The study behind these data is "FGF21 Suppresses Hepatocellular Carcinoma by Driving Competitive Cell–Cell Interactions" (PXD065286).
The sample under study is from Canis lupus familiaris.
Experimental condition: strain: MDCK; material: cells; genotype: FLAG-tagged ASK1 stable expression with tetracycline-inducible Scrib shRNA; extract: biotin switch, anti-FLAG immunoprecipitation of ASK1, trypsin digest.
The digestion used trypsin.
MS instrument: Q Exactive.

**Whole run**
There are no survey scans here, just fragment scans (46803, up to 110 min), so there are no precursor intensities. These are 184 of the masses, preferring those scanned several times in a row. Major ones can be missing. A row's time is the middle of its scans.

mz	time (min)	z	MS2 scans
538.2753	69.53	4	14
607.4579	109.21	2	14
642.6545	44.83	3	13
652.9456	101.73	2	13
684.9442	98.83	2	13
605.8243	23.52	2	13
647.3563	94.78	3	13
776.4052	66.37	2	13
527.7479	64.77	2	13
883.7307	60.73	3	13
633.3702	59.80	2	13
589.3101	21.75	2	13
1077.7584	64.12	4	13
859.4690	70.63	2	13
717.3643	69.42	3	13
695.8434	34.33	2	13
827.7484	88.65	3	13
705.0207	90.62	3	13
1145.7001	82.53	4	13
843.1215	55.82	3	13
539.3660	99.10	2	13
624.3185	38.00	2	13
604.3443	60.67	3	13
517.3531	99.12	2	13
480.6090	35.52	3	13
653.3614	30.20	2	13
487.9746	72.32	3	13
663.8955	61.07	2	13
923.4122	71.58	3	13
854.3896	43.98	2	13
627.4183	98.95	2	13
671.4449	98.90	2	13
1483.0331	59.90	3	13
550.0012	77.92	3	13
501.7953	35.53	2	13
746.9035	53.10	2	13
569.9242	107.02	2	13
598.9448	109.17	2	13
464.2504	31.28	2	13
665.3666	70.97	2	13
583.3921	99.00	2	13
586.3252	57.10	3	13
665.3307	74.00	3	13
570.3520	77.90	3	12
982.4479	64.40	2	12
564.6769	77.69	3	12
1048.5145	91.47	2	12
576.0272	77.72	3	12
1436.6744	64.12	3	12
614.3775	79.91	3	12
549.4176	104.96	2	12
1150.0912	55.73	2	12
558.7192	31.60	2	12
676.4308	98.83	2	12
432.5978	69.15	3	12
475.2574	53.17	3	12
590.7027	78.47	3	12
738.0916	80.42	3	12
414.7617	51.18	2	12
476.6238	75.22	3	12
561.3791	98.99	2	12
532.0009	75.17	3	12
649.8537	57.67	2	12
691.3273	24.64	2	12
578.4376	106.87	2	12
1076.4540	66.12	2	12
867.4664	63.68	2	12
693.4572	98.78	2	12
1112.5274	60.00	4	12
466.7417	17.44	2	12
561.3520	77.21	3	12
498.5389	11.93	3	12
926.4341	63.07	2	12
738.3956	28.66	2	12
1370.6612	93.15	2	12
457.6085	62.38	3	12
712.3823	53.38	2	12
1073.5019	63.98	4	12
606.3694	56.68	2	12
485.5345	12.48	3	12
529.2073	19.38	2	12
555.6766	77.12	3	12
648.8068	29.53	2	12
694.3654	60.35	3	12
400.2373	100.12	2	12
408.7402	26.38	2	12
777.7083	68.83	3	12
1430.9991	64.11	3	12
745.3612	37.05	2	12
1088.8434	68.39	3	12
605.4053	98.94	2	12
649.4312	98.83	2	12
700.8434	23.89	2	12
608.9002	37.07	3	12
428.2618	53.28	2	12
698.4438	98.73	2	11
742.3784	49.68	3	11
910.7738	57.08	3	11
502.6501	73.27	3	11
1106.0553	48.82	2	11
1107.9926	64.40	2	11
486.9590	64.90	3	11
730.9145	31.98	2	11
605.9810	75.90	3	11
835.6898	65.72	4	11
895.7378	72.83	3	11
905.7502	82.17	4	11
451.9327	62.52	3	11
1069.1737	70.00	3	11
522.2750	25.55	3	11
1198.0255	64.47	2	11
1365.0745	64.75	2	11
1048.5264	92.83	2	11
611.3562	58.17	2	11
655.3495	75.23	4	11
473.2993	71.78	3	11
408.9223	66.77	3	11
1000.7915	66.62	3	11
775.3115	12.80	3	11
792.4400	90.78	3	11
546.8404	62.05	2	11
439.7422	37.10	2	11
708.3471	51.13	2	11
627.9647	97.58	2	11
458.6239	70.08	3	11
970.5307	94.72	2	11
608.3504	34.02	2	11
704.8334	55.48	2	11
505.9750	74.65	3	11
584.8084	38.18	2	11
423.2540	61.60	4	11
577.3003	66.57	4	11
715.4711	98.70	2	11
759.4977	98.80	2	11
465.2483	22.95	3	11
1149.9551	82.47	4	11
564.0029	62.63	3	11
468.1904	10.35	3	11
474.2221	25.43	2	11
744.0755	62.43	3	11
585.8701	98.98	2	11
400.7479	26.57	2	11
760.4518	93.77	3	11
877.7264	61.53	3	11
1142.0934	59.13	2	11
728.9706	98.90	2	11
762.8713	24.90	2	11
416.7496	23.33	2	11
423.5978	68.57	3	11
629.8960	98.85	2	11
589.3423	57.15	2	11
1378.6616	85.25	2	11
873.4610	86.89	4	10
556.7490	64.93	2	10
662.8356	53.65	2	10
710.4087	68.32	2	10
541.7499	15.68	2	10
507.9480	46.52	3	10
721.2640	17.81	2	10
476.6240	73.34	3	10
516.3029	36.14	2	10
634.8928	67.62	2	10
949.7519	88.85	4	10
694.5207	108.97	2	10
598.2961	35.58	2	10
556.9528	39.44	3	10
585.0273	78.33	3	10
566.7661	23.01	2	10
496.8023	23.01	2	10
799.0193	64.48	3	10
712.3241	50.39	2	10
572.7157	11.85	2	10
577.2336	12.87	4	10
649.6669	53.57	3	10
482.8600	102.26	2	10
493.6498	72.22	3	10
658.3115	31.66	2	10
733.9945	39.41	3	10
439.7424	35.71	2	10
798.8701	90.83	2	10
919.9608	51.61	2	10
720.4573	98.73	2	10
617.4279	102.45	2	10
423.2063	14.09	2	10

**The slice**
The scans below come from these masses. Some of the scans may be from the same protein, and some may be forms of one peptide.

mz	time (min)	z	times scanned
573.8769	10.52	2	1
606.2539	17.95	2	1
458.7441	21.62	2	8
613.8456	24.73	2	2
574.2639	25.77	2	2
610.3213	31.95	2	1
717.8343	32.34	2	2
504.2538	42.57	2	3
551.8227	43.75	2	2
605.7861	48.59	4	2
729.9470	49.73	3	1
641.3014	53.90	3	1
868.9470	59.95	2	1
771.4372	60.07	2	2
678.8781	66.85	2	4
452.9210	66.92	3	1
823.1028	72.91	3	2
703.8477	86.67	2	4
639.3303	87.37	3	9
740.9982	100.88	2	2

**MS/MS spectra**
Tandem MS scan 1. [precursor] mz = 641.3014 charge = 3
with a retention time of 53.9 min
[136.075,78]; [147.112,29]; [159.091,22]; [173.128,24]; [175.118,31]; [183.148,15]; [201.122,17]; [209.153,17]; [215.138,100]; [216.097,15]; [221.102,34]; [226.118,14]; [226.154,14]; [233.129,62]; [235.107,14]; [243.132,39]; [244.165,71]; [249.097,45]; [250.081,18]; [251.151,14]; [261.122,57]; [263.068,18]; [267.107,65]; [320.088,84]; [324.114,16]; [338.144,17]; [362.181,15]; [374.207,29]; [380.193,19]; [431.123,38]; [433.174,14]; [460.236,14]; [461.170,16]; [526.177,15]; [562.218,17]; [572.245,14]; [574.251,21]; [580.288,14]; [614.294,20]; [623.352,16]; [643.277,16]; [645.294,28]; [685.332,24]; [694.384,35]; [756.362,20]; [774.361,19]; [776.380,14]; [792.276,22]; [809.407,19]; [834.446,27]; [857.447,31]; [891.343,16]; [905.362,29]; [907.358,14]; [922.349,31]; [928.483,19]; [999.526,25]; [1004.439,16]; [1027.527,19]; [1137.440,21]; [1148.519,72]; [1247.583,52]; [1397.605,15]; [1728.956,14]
Likeliest peptide: IEGDM[+15.9949]IVC[+45.9877]AAYAHELPK
Match confidence: 0.90
Other possibilities: none
Protein: Large ribosomal subunit protein uL18 (LOC608750, A0A8P0T0G8)
Matched peaks: imm. Y 136.08; y1 147.11; a2 215.14; y2-H2O 226.15; b2 243.13; y2 244.17; int GDM[+15.9949] 320.09; int AHE 338.14; int HEL-H2O 362.18; int HEL 380.19; int GDM[+15.9949]I 433.17; b5 562.22; y5 623.35; y6 694.38; b7-H2O 756.36; b7 774.36; y7 857.45; y8 928.48; y9 999.53; y10 1148.52; y11 1247.58

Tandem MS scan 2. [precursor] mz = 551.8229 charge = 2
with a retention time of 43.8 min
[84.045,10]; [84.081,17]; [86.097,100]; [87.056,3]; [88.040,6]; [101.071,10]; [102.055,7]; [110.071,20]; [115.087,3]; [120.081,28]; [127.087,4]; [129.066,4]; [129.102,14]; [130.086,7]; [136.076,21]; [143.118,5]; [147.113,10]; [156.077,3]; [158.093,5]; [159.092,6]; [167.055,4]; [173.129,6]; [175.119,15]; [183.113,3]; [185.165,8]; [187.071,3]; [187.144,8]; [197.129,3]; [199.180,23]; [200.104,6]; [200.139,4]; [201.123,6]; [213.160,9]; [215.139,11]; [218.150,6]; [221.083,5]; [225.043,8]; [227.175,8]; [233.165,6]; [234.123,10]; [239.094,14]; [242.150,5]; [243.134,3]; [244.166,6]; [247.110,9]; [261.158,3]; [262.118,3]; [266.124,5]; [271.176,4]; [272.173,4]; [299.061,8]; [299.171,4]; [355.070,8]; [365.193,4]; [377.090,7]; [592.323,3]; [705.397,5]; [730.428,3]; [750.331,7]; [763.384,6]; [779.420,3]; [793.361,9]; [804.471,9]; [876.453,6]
Likeliest peptide: GAAVVIQAFAR
Match confidence: 0.98
Other possibilities: none
Protein: Unconventional myosin-Vb (MYO5B, A0A8P0T007)
Matched peaks: imm. Q-NH3 84.05; imm. L/I 86.10; a2 101.07; imm. F 120.08; b2 129.07; y1-NH3 158.09; y1 175.12; b3 200.10; int AAV 242.15; a4 271.18; b4 299.17; y5 592.32; y6 705.40; y7 804.47

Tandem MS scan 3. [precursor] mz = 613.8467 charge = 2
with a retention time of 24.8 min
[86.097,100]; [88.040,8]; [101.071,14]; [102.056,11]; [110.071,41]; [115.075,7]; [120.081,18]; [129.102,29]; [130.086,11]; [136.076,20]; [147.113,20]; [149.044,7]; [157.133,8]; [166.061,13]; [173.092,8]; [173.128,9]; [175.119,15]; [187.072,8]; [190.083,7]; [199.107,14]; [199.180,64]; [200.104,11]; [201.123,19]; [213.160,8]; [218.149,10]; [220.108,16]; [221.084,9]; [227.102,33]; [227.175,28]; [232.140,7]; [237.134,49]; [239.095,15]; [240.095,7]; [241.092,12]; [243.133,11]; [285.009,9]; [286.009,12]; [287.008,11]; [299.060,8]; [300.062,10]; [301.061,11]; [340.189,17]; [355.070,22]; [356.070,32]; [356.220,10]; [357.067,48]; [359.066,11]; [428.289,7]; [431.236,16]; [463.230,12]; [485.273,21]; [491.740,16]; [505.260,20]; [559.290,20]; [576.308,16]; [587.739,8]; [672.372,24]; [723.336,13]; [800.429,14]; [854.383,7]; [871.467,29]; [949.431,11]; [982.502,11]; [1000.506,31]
Likeliest peptide: LLEAQLQAQGR
Match confidence: 0.99
Other possibilities: none
Protein: Unconventional myosin-Vb (MYO5B, A0A8P0T007)
Matched peaks: imm. L/I 86.10; imm. Q 101.07; imm. E 102.06; y1 175.12; a2 199.18; b2 227.18; y2 232.14; b3 356.22; y4 431.24; y5 559.29; y6 672.37; y7 800.43; y8 871.47; y9-H2O 982.50; y9 1000.51

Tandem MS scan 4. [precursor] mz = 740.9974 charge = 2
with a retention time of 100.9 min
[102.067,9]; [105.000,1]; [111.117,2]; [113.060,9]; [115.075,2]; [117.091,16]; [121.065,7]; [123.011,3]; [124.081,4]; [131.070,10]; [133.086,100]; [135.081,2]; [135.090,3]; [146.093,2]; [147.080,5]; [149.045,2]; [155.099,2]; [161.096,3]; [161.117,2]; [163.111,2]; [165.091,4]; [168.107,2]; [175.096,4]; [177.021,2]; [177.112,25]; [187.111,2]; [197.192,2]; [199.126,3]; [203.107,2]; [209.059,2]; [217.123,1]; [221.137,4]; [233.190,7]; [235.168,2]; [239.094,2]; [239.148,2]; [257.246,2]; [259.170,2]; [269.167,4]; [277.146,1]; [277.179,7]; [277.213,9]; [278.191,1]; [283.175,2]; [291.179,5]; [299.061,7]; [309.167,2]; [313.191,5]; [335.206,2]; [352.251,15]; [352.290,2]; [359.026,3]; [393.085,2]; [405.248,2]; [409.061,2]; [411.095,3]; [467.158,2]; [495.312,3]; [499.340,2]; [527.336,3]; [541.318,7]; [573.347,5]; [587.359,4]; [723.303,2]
Likeliest peptide: unidentified

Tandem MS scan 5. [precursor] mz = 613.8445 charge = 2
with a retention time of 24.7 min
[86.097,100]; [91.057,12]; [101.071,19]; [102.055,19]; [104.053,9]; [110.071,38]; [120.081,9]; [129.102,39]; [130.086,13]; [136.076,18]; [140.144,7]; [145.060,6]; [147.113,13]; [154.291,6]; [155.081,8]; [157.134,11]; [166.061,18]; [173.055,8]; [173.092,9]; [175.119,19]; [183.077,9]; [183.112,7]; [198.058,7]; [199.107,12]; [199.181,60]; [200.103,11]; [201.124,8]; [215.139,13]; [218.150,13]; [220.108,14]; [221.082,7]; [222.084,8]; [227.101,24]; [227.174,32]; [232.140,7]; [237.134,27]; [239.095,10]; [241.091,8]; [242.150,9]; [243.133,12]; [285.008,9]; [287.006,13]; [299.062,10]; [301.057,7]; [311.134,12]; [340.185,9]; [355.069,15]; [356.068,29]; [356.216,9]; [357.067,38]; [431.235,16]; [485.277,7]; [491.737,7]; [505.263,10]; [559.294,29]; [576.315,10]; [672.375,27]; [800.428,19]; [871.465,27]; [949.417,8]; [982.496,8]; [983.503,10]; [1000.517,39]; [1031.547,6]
Same precursor as scan 3 and at about the same time. The peaks in common include that scan's y1, y2, y4, y5, y6, y7, y8 and y9.
Likeliest peptide: LLEAQLQAQGR
Match confidence: 0.99
Other possibilities: none
Protein: Unconventional myosin-Vb (MYO5B, A0A8P0T007)
Matched peaks: imm. L/I 86.10; imm. Q 101.07; imm. E 102.06; y1 175.12; a2 199.18; b2 227.17; y2 232.14; b3 356.22; y4 431.24; y5 559.29; y6 672.38; y7 800.43; y8 871.47; y9-H2O 982.50; y9-NH3 983.50; y9 1000.52

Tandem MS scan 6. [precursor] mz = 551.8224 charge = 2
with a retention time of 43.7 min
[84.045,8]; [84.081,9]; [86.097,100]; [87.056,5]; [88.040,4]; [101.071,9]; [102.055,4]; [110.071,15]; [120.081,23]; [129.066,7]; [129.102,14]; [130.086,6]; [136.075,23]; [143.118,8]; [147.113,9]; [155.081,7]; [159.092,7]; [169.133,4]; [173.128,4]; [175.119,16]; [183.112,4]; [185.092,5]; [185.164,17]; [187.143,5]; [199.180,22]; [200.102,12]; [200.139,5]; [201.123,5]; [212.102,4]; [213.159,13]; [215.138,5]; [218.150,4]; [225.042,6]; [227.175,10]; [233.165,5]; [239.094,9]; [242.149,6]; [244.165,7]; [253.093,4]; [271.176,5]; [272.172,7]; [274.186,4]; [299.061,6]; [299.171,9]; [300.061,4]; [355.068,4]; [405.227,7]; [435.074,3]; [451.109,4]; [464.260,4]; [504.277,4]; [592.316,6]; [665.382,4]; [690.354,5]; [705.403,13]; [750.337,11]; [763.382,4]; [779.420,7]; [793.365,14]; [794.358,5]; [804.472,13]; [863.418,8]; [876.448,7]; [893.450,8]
Same precursor as scan 2 and at about the same time. Shared peaks include scan 2's b2, b3, b4, y1, y5, y6 and y7.
Likeliest peptide: GAAVVIQAFAR
Match confidence: 0.99
Other possibilities: none
Protein: Unconventional myosin-Vb (MYO5B, A0A8P0T007)
Matched peaks: imm. Q-NH3 84.05; imm. L/I 86.10; a2 101.07; imm. F 120.08; b2 129.07; y1 175.12; b3 200.10; int AAV 242.15; a4 271.18; b4 299.17; y4 464.26; y5 592.32; y6 705.40; y7 804.47

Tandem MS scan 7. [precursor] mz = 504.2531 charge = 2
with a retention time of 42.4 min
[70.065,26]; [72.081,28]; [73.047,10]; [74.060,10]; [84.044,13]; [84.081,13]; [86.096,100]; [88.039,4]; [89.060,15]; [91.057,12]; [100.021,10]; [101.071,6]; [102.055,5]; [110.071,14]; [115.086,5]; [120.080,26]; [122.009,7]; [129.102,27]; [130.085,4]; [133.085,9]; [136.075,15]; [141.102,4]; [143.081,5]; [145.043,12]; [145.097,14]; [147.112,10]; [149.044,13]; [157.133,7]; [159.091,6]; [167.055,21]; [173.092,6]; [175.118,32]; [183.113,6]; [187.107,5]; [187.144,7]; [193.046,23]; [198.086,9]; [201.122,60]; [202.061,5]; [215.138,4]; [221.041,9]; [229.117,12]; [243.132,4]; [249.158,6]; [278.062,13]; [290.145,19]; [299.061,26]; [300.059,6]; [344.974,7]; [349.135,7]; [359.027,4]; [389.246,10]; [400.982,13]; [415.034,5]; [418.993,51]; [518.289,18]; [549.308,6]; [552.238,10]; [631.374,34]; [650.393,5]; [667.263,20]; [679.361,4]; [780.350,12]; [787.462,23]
Likeliest peptide: AC[+45.9877]GVLETIR
Match confidence: 0.90
Other possibilities: none
Protein: Unconventional myosin-Vb (MYO5B, A0A8P0T007)
Matched peaks: imm. V 72.08; imm. T 74.06; imm. E-H2O 84.04; imm. L/I 86.10; imm. E 102.06; y1 175.12; a2 193.05; b2 221.04; b3 278.06; y3 389.25; y4 518.29; y5 631.37; y7 787.46

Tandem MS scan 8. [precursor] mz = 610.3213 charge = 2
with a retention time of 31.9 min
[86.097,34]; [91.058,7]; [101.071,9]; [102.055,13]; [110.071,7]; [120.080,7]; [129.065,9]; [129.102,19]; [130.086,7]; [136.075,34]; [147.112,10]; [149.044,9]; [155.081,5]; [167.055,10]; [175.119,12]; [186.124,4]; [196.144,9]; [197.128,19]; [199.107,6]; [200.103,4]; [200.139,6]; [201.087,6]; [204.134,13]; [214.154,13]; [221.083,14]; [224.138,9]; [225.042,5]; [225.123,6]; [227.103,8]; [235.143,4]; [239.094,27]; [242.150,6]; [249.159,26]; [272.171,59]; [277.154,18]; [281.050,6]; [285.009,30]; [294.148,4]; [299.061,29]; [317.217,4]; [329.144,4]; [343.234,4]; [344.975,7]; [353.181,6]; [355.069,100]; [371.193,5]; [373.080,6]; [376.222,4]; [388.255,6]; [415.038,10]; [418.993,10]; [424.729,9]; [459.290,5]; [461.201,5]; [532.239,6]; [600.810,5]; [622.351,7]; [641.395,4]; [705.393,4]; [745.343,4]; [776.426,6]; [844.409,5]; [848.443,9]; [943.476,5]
Likeliest peptide: QLEPEYAALGK selected as M+1
Match confidence: 0.90
Other possibilities: none
Matched peaks: imm. L/I 86.10; a1 101.07; imm. E 102.06; y1-H2O 129.10; y1-NH3 130.09; imm. Y 136.08; y1 147.11; y2-H2O 186.12; y2 204.13; a2 214.15; b2-H2O 224.14; b2-NH3 225.12; b2 242.15; y3 317.22; b3-H2O 353.18; b3 371.19; y4 388.26; y8++ 424.73; y5 459.29; int PEYA 461.20; int PEYAA 532.24; precursor-H2O++ 600.81; y6 622.35; y8 848.44
Another precursor seems to contribute: IYVVDVGSDPR, charge 2, m/z 610.32; its peaks: y1 175.12; y2 272.17; b2 277.15; b3 376.22; y7 745.34; y8 844.41; y9 943.48

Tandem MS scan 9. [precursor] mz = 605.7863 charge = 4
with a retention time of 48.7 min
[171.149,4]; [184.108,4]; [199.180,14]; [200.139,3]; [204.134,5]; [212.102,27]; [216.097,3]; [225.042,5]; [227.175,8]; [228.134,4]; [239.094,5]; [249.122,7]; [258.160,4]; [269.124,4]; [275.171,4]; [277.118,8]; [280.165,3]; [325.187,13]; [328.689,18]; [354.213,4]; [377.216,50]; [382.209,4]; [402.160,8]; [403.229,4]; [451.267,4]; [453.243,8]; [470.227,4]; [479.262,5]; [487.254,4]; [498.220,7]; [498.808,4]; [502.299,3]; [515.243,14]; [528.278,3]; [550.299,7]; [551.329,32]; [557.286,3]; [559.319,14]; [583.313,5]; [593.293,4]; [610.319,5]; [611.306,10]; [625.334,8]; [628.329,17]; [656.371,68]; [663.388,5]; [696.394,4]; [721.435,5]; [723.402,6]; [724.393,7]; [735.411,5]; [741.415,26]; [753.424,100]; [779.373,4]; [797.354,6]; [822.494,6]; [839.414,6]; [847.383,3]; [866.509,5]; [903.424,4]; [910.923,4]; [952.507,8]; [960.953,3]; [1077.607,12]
Likeliest peptide: unidentified
A peptide near this m/z would explain some peaks: ILSAENIPNLPPGGGLAGK, charge 3, m/z 606.67; its peaks: y2 204.13; b2 227.18; y3 275.17; y6 502.30; y7 559.32; b6 628.33; y8 656.37; b7 741.42; y9 753.42; y10 866.51; b9 952.51; y12 1077.61

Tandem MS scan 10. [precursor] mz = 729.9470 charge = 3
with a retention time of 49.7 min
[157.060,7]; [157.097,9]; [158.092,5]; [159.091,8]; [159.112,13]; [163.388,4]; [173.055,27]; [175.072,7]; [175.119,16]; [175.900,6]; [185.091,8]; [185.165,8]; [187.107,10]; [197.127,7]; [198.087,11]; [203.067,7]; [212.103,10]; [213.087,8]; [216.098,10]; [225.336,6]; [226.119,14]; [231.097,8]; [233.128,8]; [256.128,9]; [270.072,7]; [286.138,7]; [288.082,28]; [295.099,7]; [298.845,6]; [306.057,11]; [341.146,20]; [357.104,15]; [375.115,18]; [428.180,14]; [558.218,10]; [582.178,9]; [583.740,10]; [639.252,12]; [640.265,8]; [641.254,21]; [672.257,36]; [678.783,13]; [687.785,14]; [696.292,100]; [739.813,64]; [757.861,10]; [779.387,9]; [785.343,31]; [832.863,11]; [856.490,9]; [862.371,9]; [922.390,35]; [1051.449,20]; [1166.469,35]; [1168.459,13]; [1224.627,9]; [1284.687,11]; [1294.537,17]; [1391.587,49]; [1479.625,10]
Likeliest peptide: DGDSC[+45.9877]SVSPQDEHLNSFC[+45.9877]R
Match confidence: 0.90
Other possibilities: none
Protein: Unconventional myosin-Vb (MYO5B, A0A8P0T007)
Matched peaks: int SP-CO 157.10; y1-NH3 158.09; int SV-CO 159.11; b2 173.06; int DS-CO 175.07; y1 175.12; int SP 185.09; int SV 187.11; int DS 203.07; int PQ 226.12; b3-H2O 270.07; b3 288.08; int PQD 341.15; b4-H2O 357.10; b4 375.12; int SPQD 428.18; y4 558.22; y9++ 583.74; y10-NH3++ 639.25; y5 672.26; y11-NH3++ 687.79; y11++ 696.29; y12++ 739.81; y6 785.34; y14++ 832.86; y7 922.39; y8 1051.45; y9 1166.47; y10 1294.54; y11 1391.59

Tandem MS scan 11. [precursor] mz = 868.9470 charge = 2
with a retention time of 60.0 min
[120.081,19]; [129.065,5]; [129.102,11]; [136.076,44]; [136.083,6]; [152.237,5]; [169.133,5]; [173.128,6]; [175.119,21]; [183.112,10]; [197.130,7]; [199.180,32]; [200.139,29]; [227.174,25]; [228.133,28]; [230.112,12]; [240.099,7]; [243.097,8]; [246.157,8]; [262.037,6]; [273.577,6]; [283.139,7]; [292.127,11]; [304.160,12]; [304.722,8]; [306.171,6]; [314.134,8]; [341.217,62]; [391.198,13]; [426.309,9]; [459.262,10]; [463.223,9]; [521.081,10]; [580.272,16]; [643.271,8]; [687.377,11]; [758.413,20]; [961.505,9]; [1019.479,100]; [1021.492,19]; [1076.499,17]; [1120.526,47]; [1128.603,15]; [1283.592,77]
Likeliest peptide: ILNLYTPVNEFEER
Match confidence: 0.99
Other possibilities: none
Protein: Unconventional myosin-Vb (MYO5B, A0A8P0T007)
Matched peaks: imm. F 120.08; imm. Y 136.08; int PV-CO 169.13; y1 175.12; int PV 197.13; a2 199.18; int LN-CO 200.14; b2 227.17; int LN 228.13; y2 304.16; b3 341.22; int NLY 391.20; y4 580.27; y8 1019.48; y9 1120.53; y10 1283.59

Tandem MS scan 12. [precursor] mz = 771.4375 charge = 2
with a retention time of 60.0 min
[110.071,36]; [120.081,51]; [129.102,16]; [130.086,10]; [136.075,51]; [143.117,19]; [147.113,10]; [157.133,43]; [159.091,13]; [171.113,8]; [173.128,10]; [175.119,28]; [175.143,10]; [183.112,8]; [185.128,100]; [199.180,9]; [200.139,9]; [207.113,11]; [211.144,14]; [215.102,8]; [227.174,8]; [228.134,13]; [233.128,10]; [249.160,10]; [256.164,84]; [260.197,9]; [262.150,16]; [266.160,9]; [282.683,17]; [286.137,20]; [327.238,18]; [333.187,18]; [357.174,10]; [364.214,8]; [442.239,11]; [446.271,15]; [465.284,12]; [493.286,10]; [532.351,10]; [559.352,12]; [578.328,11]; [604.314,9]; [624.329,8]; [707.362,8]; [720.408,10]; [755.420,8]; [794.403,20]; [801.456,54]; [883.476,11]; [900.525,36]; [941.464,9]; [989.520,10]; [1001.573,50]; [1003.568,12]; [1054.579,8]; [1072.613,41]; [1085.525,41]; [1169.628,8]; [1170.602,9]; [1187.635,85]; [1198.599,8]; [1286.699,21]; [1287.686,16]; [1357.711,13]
Likeliest peptide: LAAVDATVNQLLASR
Match confidence: 0.99
Other possibilities: none
Protein: Protein disulfide-isomerase A6 (PDIA6, A0A8C0ME67)
Matched peaks: int AV-CO 143.12; a2 157.13; int AV 171.11; y1 175.12; b2 185.13; int LL-CO 199.18; int VD 215.10; int LL 227.17; b3 256.16; y2 262.15; int AVD 286.14; y3 333.19; int AAVD 357.17; y4 446.27; y5 559.35; b7-H2O 624.33; y7 801.46; y8 900.53; y9 1001.57; y10 1072.61; y11-H2O 1169.63; y11-NH3 1170.60; y11 1187.64; y12 1286.70

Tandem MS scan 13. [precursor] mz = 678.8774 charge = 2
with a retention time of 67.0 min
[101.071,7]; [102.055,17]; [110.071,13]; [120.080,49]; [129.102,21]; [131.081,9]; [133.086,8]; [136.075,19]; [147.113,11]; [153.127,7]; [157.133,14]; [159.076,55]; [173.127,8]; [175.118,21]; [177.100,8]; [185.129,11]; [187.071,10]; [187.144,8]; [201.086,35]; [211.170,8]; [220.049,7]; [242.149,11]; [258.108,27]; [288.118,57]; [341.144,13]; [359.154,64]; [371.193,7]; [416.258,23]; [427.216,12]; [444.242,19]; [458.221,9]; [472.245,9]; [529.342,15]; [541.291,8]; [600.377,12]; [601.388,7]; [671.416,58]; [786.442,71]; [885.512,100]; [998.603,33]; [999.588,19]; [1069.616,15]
Likeliest peptide: TGEAIVDAALGALR
Match confidence: 0.99
Other possibilities: none
Protein: Protein disulfide-isomerase A6 (PDIA6, A0A8C0ME67)
Matched peaks: imm. E 102.06; a2 131.08; int AI-CO 157.13; b2 159.08; y1 175.12; int AI 185.13; int GE 187.07; int EA 201.09; int ALG 242.15; int GEA 258.11; b3 288.12; b4-H2O 341.14; b4 359.15; int GEAI 371.19; y4 416.26; a5 444.24; b5 472.25; y5 529.34; y6 600.38; y7 671.42; y8 786.44; y9 885.51; y10 998.60; y11 1069.62

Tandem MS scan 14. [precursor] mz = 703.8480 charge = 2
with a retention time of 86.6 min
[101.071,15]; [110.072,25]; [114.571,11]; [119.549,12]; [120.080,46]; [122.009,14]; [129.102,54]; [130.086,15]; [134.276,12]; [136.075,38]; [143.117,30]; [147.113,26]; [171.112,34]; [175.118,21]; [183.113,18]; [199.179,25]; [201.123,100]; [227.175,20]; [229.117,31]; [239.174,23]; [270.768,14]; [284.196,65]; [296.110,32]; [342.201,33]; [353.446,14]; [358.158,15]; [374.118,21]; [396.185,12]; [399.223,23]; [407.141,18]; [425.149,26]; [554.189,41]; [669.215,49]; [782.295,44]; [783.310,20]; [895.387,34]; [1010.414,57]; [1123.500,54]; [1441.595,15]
Likeliest peptide: LGILDLLDEEC[+45.9877]K
Match confidence: 0.90
Other possibilities: none
Protein: Unconventional myosin-Vb (MYO5B, A0A8P0T007)
Matched peaks: y1-H2O 129.10; y1-NH3 130.09; a2 143.12; y1 147.11; b2 171.11; int IL-CO 199.18; int LD-CO 201.12; int IL 227.18; int LD 229.12; b3 284.20; y2 296.11; int ILD 342.20; int LDE 358.16; int DEE 374.12; int GILD 399.22; y3-H2O 407.14; y3 425.15; y4 554.19; y5 669.22; y6 782.30; y7 895.39; y8 1010.41; y9 1123.50

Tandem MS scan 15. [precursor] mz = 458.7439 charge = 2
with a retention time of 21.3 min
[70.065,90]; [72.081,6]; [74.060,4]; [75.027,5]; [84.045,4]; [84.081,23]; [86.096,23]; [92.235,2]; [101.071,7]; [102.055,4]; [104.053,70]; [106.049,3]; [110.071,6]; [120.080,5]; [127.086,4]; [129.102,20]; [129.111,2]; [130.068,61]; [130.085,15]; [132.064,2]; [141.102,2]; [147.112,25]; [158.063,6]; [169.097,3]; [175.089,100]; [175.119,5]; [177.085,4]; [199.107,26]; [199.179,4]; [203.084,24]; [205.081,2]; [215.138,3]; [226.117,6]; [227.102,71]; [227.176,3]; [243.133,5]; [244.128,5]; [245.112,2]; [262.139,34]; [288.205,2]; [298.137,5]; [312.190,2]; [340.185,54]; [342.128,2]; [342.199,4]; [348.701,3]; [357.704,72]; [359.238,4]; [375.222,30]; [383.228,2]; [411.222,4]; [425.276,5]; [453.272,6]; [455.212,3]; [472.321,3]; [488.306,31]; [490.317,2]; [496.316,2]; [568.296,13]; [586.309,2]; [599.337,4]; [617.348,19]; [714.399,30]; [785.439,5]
Likeliest peptide: ELAPMIDK
Match confidence: 0.95
Other possibilities: none
Protein: BICD cargo adaptor 1 (BICD1, A0A8C0TW54)
Matched peaks: imm. P 70.07; imm. E-H2O 84.05; imm. K-NH3 84.08; imm. L/I 86.10; a1 102.06; imm. M 104.05; y1-H2O 129.10; y1-NH3 130.09; y1 147.11; a2 215.14; b2 243.13; y2-H2O 244.13; y2-NH3 245.11; y2 262.14; y3 375.22; a4 383.23; b4 411.22

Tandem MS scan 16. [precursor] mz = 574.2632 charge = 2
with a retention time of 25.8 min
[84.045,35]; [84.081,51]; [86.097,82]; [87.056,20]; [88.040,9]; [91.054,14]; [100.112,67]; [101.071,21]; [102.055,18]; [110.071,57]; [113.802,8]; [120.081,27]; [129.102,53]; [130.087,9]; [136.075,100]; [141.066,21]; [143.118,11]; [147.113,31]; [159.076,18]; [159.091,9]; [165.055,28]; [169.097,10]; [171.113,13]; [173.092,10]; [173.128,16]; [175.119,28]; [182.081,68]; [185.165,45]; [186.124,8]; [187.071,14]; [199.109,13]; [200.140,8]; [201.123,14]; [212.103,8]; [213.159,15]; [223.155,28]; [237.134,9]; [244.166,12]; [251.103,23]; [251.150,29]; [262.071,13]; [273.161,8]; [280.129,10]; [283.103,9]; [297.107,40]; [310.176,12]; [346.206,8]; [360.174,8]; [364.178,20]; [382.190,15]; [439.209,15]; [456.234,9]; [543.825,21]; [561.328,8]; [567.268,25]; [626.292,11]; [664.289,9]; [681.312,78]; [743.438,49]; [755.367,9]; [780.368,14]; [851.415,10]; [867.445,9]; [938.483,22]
Likeliest peptide: HIMGQNVADY
Match confidence: 0.99
Other possibilities: none
Protein: Large ribosomal subunit protein uL18 (LOC608750, A0A8P0T0G8)
Matched peaks: imm. Q-NH3 84.05; imm. L/I 86.10; imm. N 87.06; imm. D 88.04; imm. Q 101.07; imm. H 110.07; imm. Y 136.08; y1 182.08; a2 223.16; b2 251.15; y2 297.11; b3-H2O 364.18; b3 382.19; b4 439.21; b5 567.27; b6-NH3 664.29; b6 681.31; b8 851.42

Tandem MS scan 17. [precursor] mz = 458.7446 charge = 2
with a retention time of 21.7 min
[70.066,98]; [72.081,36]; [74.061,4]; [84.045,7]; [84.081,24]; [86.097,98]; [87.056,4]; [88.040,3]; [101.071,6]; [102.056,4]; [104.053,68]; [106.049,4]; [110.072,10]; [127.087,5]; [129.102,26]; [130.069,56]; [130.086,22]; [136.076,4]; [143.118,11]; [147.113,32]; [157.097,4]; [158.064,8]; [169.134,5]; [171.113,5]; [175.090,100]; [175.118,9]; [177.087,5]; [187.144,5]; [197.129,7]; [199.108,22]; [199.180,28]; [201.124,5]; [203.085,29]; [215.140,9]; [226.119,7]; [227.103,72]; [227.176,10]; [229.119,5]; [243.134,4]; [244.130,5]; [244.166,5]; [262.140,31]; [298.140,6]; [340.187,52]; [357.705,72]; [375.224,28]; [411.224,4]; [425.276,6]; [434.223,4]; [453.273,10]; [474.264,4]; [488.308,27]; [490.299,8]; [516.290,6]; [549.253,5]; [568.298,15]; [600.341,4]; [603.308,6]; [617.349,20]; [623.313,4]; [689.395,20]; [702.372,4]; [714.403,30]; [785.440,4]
The same precursor as scan 15 and at about the same time. Shared peaks include scan 15's b2, b4, y1, y2 and y3.
Likeliest peptide: ELAPMIDK
Match confidence: 0.99
Other possibilities: none
Protein: BICD cargo adaptor 1 (BICD1, A0A8C0TW54)
Matched peaks: imm. P 70.07; imm. E-H2O 84.05; imm. K-NH3 84.08; imm. L/I 86.10; imm. D 88.04; a1 102.06; imm. M 104.05; y1-H2O 129.10; y1-NH3 130.09; y1 147.11; a2 215.14; b2 243.13; y2-H2O 244.13; y2 262.14; y3 375.22; b4 411.22

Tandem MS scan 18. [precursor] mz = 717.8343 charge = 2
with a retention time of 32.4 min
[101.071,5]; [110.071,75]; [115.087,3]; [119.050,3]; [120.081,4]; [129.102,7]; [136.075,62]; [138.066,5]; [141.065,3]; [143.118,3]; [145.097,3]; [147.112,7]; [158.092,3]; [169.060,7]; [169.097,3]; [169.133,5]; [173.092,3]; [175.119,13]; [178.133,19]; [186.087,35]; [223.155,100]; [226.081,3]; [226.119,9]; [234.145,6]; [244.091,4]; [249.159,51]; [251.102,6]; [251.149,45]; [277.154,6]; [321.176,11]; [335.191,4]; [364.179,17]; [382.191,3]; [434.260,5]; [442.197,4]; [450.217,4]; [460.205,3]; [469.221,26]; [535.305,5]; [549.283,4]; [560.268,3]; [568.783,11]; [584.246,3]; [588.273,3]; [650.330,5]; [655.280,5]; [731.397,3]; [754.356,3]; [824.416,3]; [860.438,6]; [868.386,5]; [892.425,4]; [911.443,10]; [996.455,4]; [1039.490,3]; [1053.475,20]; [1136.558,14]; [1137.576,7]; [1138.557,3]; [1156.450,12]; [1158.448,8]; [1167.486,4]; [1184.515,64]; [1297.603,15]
Against scan 16, the neutral mass is about 287.14 Da heavier. The peaks in common include scan 16's b2 and b3. Moved by the same mass: that scan's y1 to 469.22 (y3 here), y2 to 584.25 (y4 here).
Likeliest peptide: HIMGQNVADYMR
Match confidence: 0.99
Other possibilities: none
Protein: Large ribosomal subunit protein uL18 (LOC608750, A0A8P0T0G8)
Matched peaks: imm. Q 101.07; imm. H 110.07; imm. Y 136.08; y1-NH3 158.09; y1 175.12; int GQ 186.09; a2 223.16; b2 251.15; b3-H2O 364.18; b3 382.19; y3 469.22; y4 584.25; y5 655.28; y6 754.36; y7 868.39; y8 996.46; y9 1053.48; y10-NH3 1167.49; y10 1184.52; y11 1297.60

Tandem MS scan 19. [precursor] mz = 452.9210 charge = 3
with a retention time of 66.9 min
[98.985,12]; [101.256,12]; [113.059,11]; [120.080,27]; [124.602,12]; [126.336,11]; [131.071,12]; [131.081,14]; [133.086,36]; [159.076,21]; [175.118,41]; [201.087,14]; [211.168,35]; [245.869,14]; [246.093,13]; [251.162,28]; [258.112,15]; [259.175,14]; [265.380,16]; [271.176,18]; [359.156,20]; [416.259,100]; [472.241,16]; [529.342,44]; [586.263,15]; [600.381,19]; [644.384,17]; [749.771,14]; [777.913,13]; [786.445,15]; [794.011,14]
Same neutral mass as scan 13, in a different charge state and at about the same time. The peaks in common include that scan's b2, b4, b5, y1, y4, y5, y6 and y8.
Likeliest peptide: TGEAIVDAALGALR
Match confidence: 0.99
Other possibilities: none
Protein: Protein disulfide-isomerase A6 (PDIA6, A0A8C0ME67)
Matched peaks: a2 131.08; b2 159.08; y1 175.12; int EA 201.09; y2-NH3 271.18; b4 359.16; y4 416.26; b5 472.24; y5 529.34; y6 600.38; y8 786.45

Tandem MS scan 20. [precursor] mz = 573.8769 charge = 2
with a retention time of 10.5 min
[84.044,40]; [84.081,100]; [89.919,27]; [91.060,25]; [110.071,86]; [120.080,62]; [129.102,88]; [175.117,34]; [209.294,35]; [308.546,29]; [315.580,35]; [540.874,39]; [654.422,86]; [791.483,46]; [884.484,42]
Likeliest peptide: KKVHPAVVIR
Match confidence: 0.90
Other possibilities: none
Protein: Large ribosomal subunit protein uL14 (RPL23, Q9XSU3)
Matched peaks: imm. K-NH3 84.08; imm. H 110.07; y1 175.12; y6 654.42; y7 791.48

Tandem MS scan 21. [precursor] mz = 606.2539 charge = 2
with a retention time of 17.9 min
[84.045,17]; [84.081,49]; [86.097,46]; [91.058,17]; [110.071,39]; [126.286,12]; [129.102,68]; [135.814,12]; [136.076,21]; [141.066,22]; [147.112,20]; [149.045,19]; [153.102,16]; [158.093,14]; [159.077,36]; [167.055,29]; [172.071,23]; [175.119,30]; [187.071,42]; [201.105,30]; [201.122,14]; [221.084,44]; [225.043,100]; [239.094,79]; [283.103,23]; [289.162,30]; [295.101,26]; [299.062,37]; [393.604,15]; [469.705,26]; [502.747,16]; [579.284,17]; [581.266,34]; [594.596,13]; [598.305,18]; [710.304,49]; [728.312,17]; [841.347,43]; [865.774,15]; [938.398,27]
Likeliest peptide: GESPMEYEGGR
Match confidence: 0.99
Other possibilities: none
Protein: Protein disulfide-isomerase A6 (PDIA6, A0A8C0ME67)
Matched peaks: imm. E-H2O 84.05; imm. Y 136.08; y1-NH3 158.09; a2 159.08; y1 175.12; b2 187.07; y3 289.16; y8++ 469.71; y5 581.27; y6 710.30; y7 841.35; y8 938.40

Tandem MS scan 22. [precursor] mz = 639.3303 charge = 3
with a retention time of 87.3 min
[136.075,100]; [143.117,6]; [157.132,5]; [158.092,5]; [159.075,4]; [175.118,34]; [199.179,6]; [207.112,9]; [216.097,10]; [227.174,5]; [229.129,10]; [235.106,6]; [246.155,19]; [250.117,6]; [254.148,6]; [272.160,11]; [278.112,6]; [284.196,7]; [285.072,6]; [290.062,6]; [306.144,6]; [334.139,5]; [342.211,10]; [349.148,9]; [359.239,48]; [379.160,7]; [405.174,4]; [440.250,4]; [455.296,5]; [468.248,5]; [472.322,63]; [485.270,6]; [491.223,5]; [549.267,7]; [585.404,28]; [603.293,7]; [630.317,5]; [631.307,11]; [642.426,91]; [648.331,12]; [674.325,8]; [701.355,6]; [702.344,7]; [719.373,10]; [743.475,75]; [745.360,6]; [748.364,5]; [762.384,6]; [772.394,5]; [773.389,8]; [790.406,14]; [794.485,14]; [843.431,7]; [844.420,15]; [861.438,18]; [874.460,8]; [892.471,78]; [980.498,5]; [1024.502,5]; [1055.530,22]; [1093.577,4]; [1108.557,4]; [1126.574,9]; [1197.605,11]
Likeliest peptide: VGLTNYAAAYC[+45.9877]TGLLLAR
Match confidence: 0.90
Other possibilities: none
Protein: Large ribosomal subunit protein uL18 (LOC608750, A0A8P0T0G8)
Matched peaks: imm. Y 136.08; y1-NH3 158.09; int TG 159.08; y1 175.12; int LL-CO 199.18; int YA-CO 207.11; int TN 216.10; int LL 227.17; y2-NH3 229.13; int YA 235.11; y2 246.16; int NY-CO 250.12; int GLT-H2O 254.15; int GLT 272.16; int NY 278.11; int GLL 284.20; int YAA 306.14; y3-NH3 342.21; int NYA 349.15; y3 359.24; int TNY 379.16; y4-NH3 455.30; b5-NH3 468.25; y4 472.32; b5 485.27; y5 585.40; b6-H2O 630.32; b6-NH3 631.31; y6 642.43; b6 648.33; b7-H2O 701.36; b7-NH3 702.34; b7 719.37; y7 743.48; b8-H2O 772.39; b8 790.41; b9-H2O 843.43; b9-NH3 844.42; b9 861.44; y8-H2O 874.46; y8 892.47; b10 1024.50; y9 1055.53; y10-H2O 1108.56; y10 1126.57; y11 1197.61

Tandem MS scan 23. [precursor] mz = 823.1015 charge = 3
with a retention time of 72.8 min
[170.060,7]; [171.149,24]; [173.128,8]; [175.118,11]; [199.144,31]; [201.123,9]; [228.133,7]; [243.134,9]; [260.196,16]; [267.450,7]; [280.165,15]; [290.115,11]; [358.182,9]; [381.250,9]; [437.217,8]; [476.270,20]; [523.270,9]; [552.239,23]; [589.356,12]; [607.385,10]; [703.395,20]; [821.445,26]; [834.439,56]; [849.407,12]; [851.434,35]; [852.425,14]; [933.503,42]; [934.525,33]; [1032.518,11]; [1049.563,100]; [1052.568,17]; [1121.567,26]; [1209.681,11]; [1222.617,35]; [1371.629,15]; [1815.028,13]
Likeliest peptide: VVVTVHGEIDPVTGMVMNLTDLK
Match confidence: 0.99
Other possibilities: none
Protein: 6-pyruvoyl tetrahydrobiopterin synthase (A0A8C0QCY4)
Matched peaks: a2 171.15; int VT-CO 173.13; b2 199.14; int VT 201.12; int NL 228.13; int EI 243.13; y2 260.20; int TGM 290.12; b4-H2O 381.25; y4 476.27; y5 589.36; y6 703.40; b8 821.45; y7 834.44; y8 933.50; b9 934.53; b10 1049.56; y10 1121.57; y11 1222.62

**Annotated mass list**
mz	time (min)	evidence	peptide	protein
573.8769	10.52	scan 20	KKVHPAVVIR	RPL23
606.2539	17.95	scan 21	GESPMEYEGGR	PDIA6
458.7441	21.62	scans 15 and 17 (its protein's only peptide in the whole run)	ELAPMIDK	BICD1 (rests on one peptide)
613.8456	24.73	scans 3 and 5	LLEAQLQAQGR	MYO5B
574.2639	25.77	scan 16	HIMGQNVADY	Large ribosomal subunit protein uL18 (A0A8P0T0G8)
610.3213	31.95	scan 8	QLEPEYAALGK selected as M+1	-
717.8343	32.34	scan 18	HIMGQNVADYMR	Large ribosomal subunit protein uL18 (A0A8P0T0G8)
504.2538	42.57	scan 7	AC[+45.9877]GVLETIR	MYO5B
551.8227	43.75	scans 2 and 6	GAAVVIQAFAR	MYO5B
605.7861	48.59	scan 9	no label	-
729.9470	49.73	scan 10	DGDSC[+45.9877]SVSPQDEHLNSFC[+45.9877]R	MYO5B
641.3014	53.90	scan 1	IEGDM[+15.9949]IVC[+45.9877]AAYAHELPK	Large ribosomal subunit protein uL18 (A0A8P0T0G8)
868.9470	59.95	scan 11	ILNLYTPVNEFEER	MYO5B
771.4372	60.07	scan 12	LAAVDATVNQLLASR	PDIA6
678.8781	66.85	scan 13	TGEAIVDAALGALR	PDIA6
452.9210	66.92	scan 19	TGEAIVDAALGALR	PDIA6
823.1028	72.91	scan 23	VVVTVHGEIDPVTGMVMNLTDLK	6-pyruvoyl tetrahydrobiopterin synthase (A0A8C0QCY4)
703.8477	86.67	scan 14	LGILDLLDEEC[+45.9877]K	MYO5B
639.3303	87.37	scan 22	VGLTNYAAAYC[+45.9877]TGLLLAR	Large ribosomal subunit protein uL18 (A0A8P0T0G8)
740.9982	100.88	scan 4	no label	-

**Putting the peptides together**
- Scans 1, 16, 18 and 22: 4 peptides of Large ribosomal subunit protein uL18 (LOC608750, A0A8P0T0G8). These scans cover residues 69-85, 90-107 and 198-209 of its 297 residues.
- Scans 2, 3, 5, 6, 7, 10, 11 and 14: 6 peptides of Unconventional myosin-Vb (MYO5B, A0A8P0T007). These scans cover residues 395-413, 554-565, 731-739, 888-898, 1367-1377 and 1800-1813 of its 1873 residues.
- Scans 12, 13, 19 and 21: 3 peptides of Protein disulfide-isomerase A6 (PDIA6, A0A8C0ME67). These scans cover residues 119-132, 217-231 and 246-256 of its 479 residues.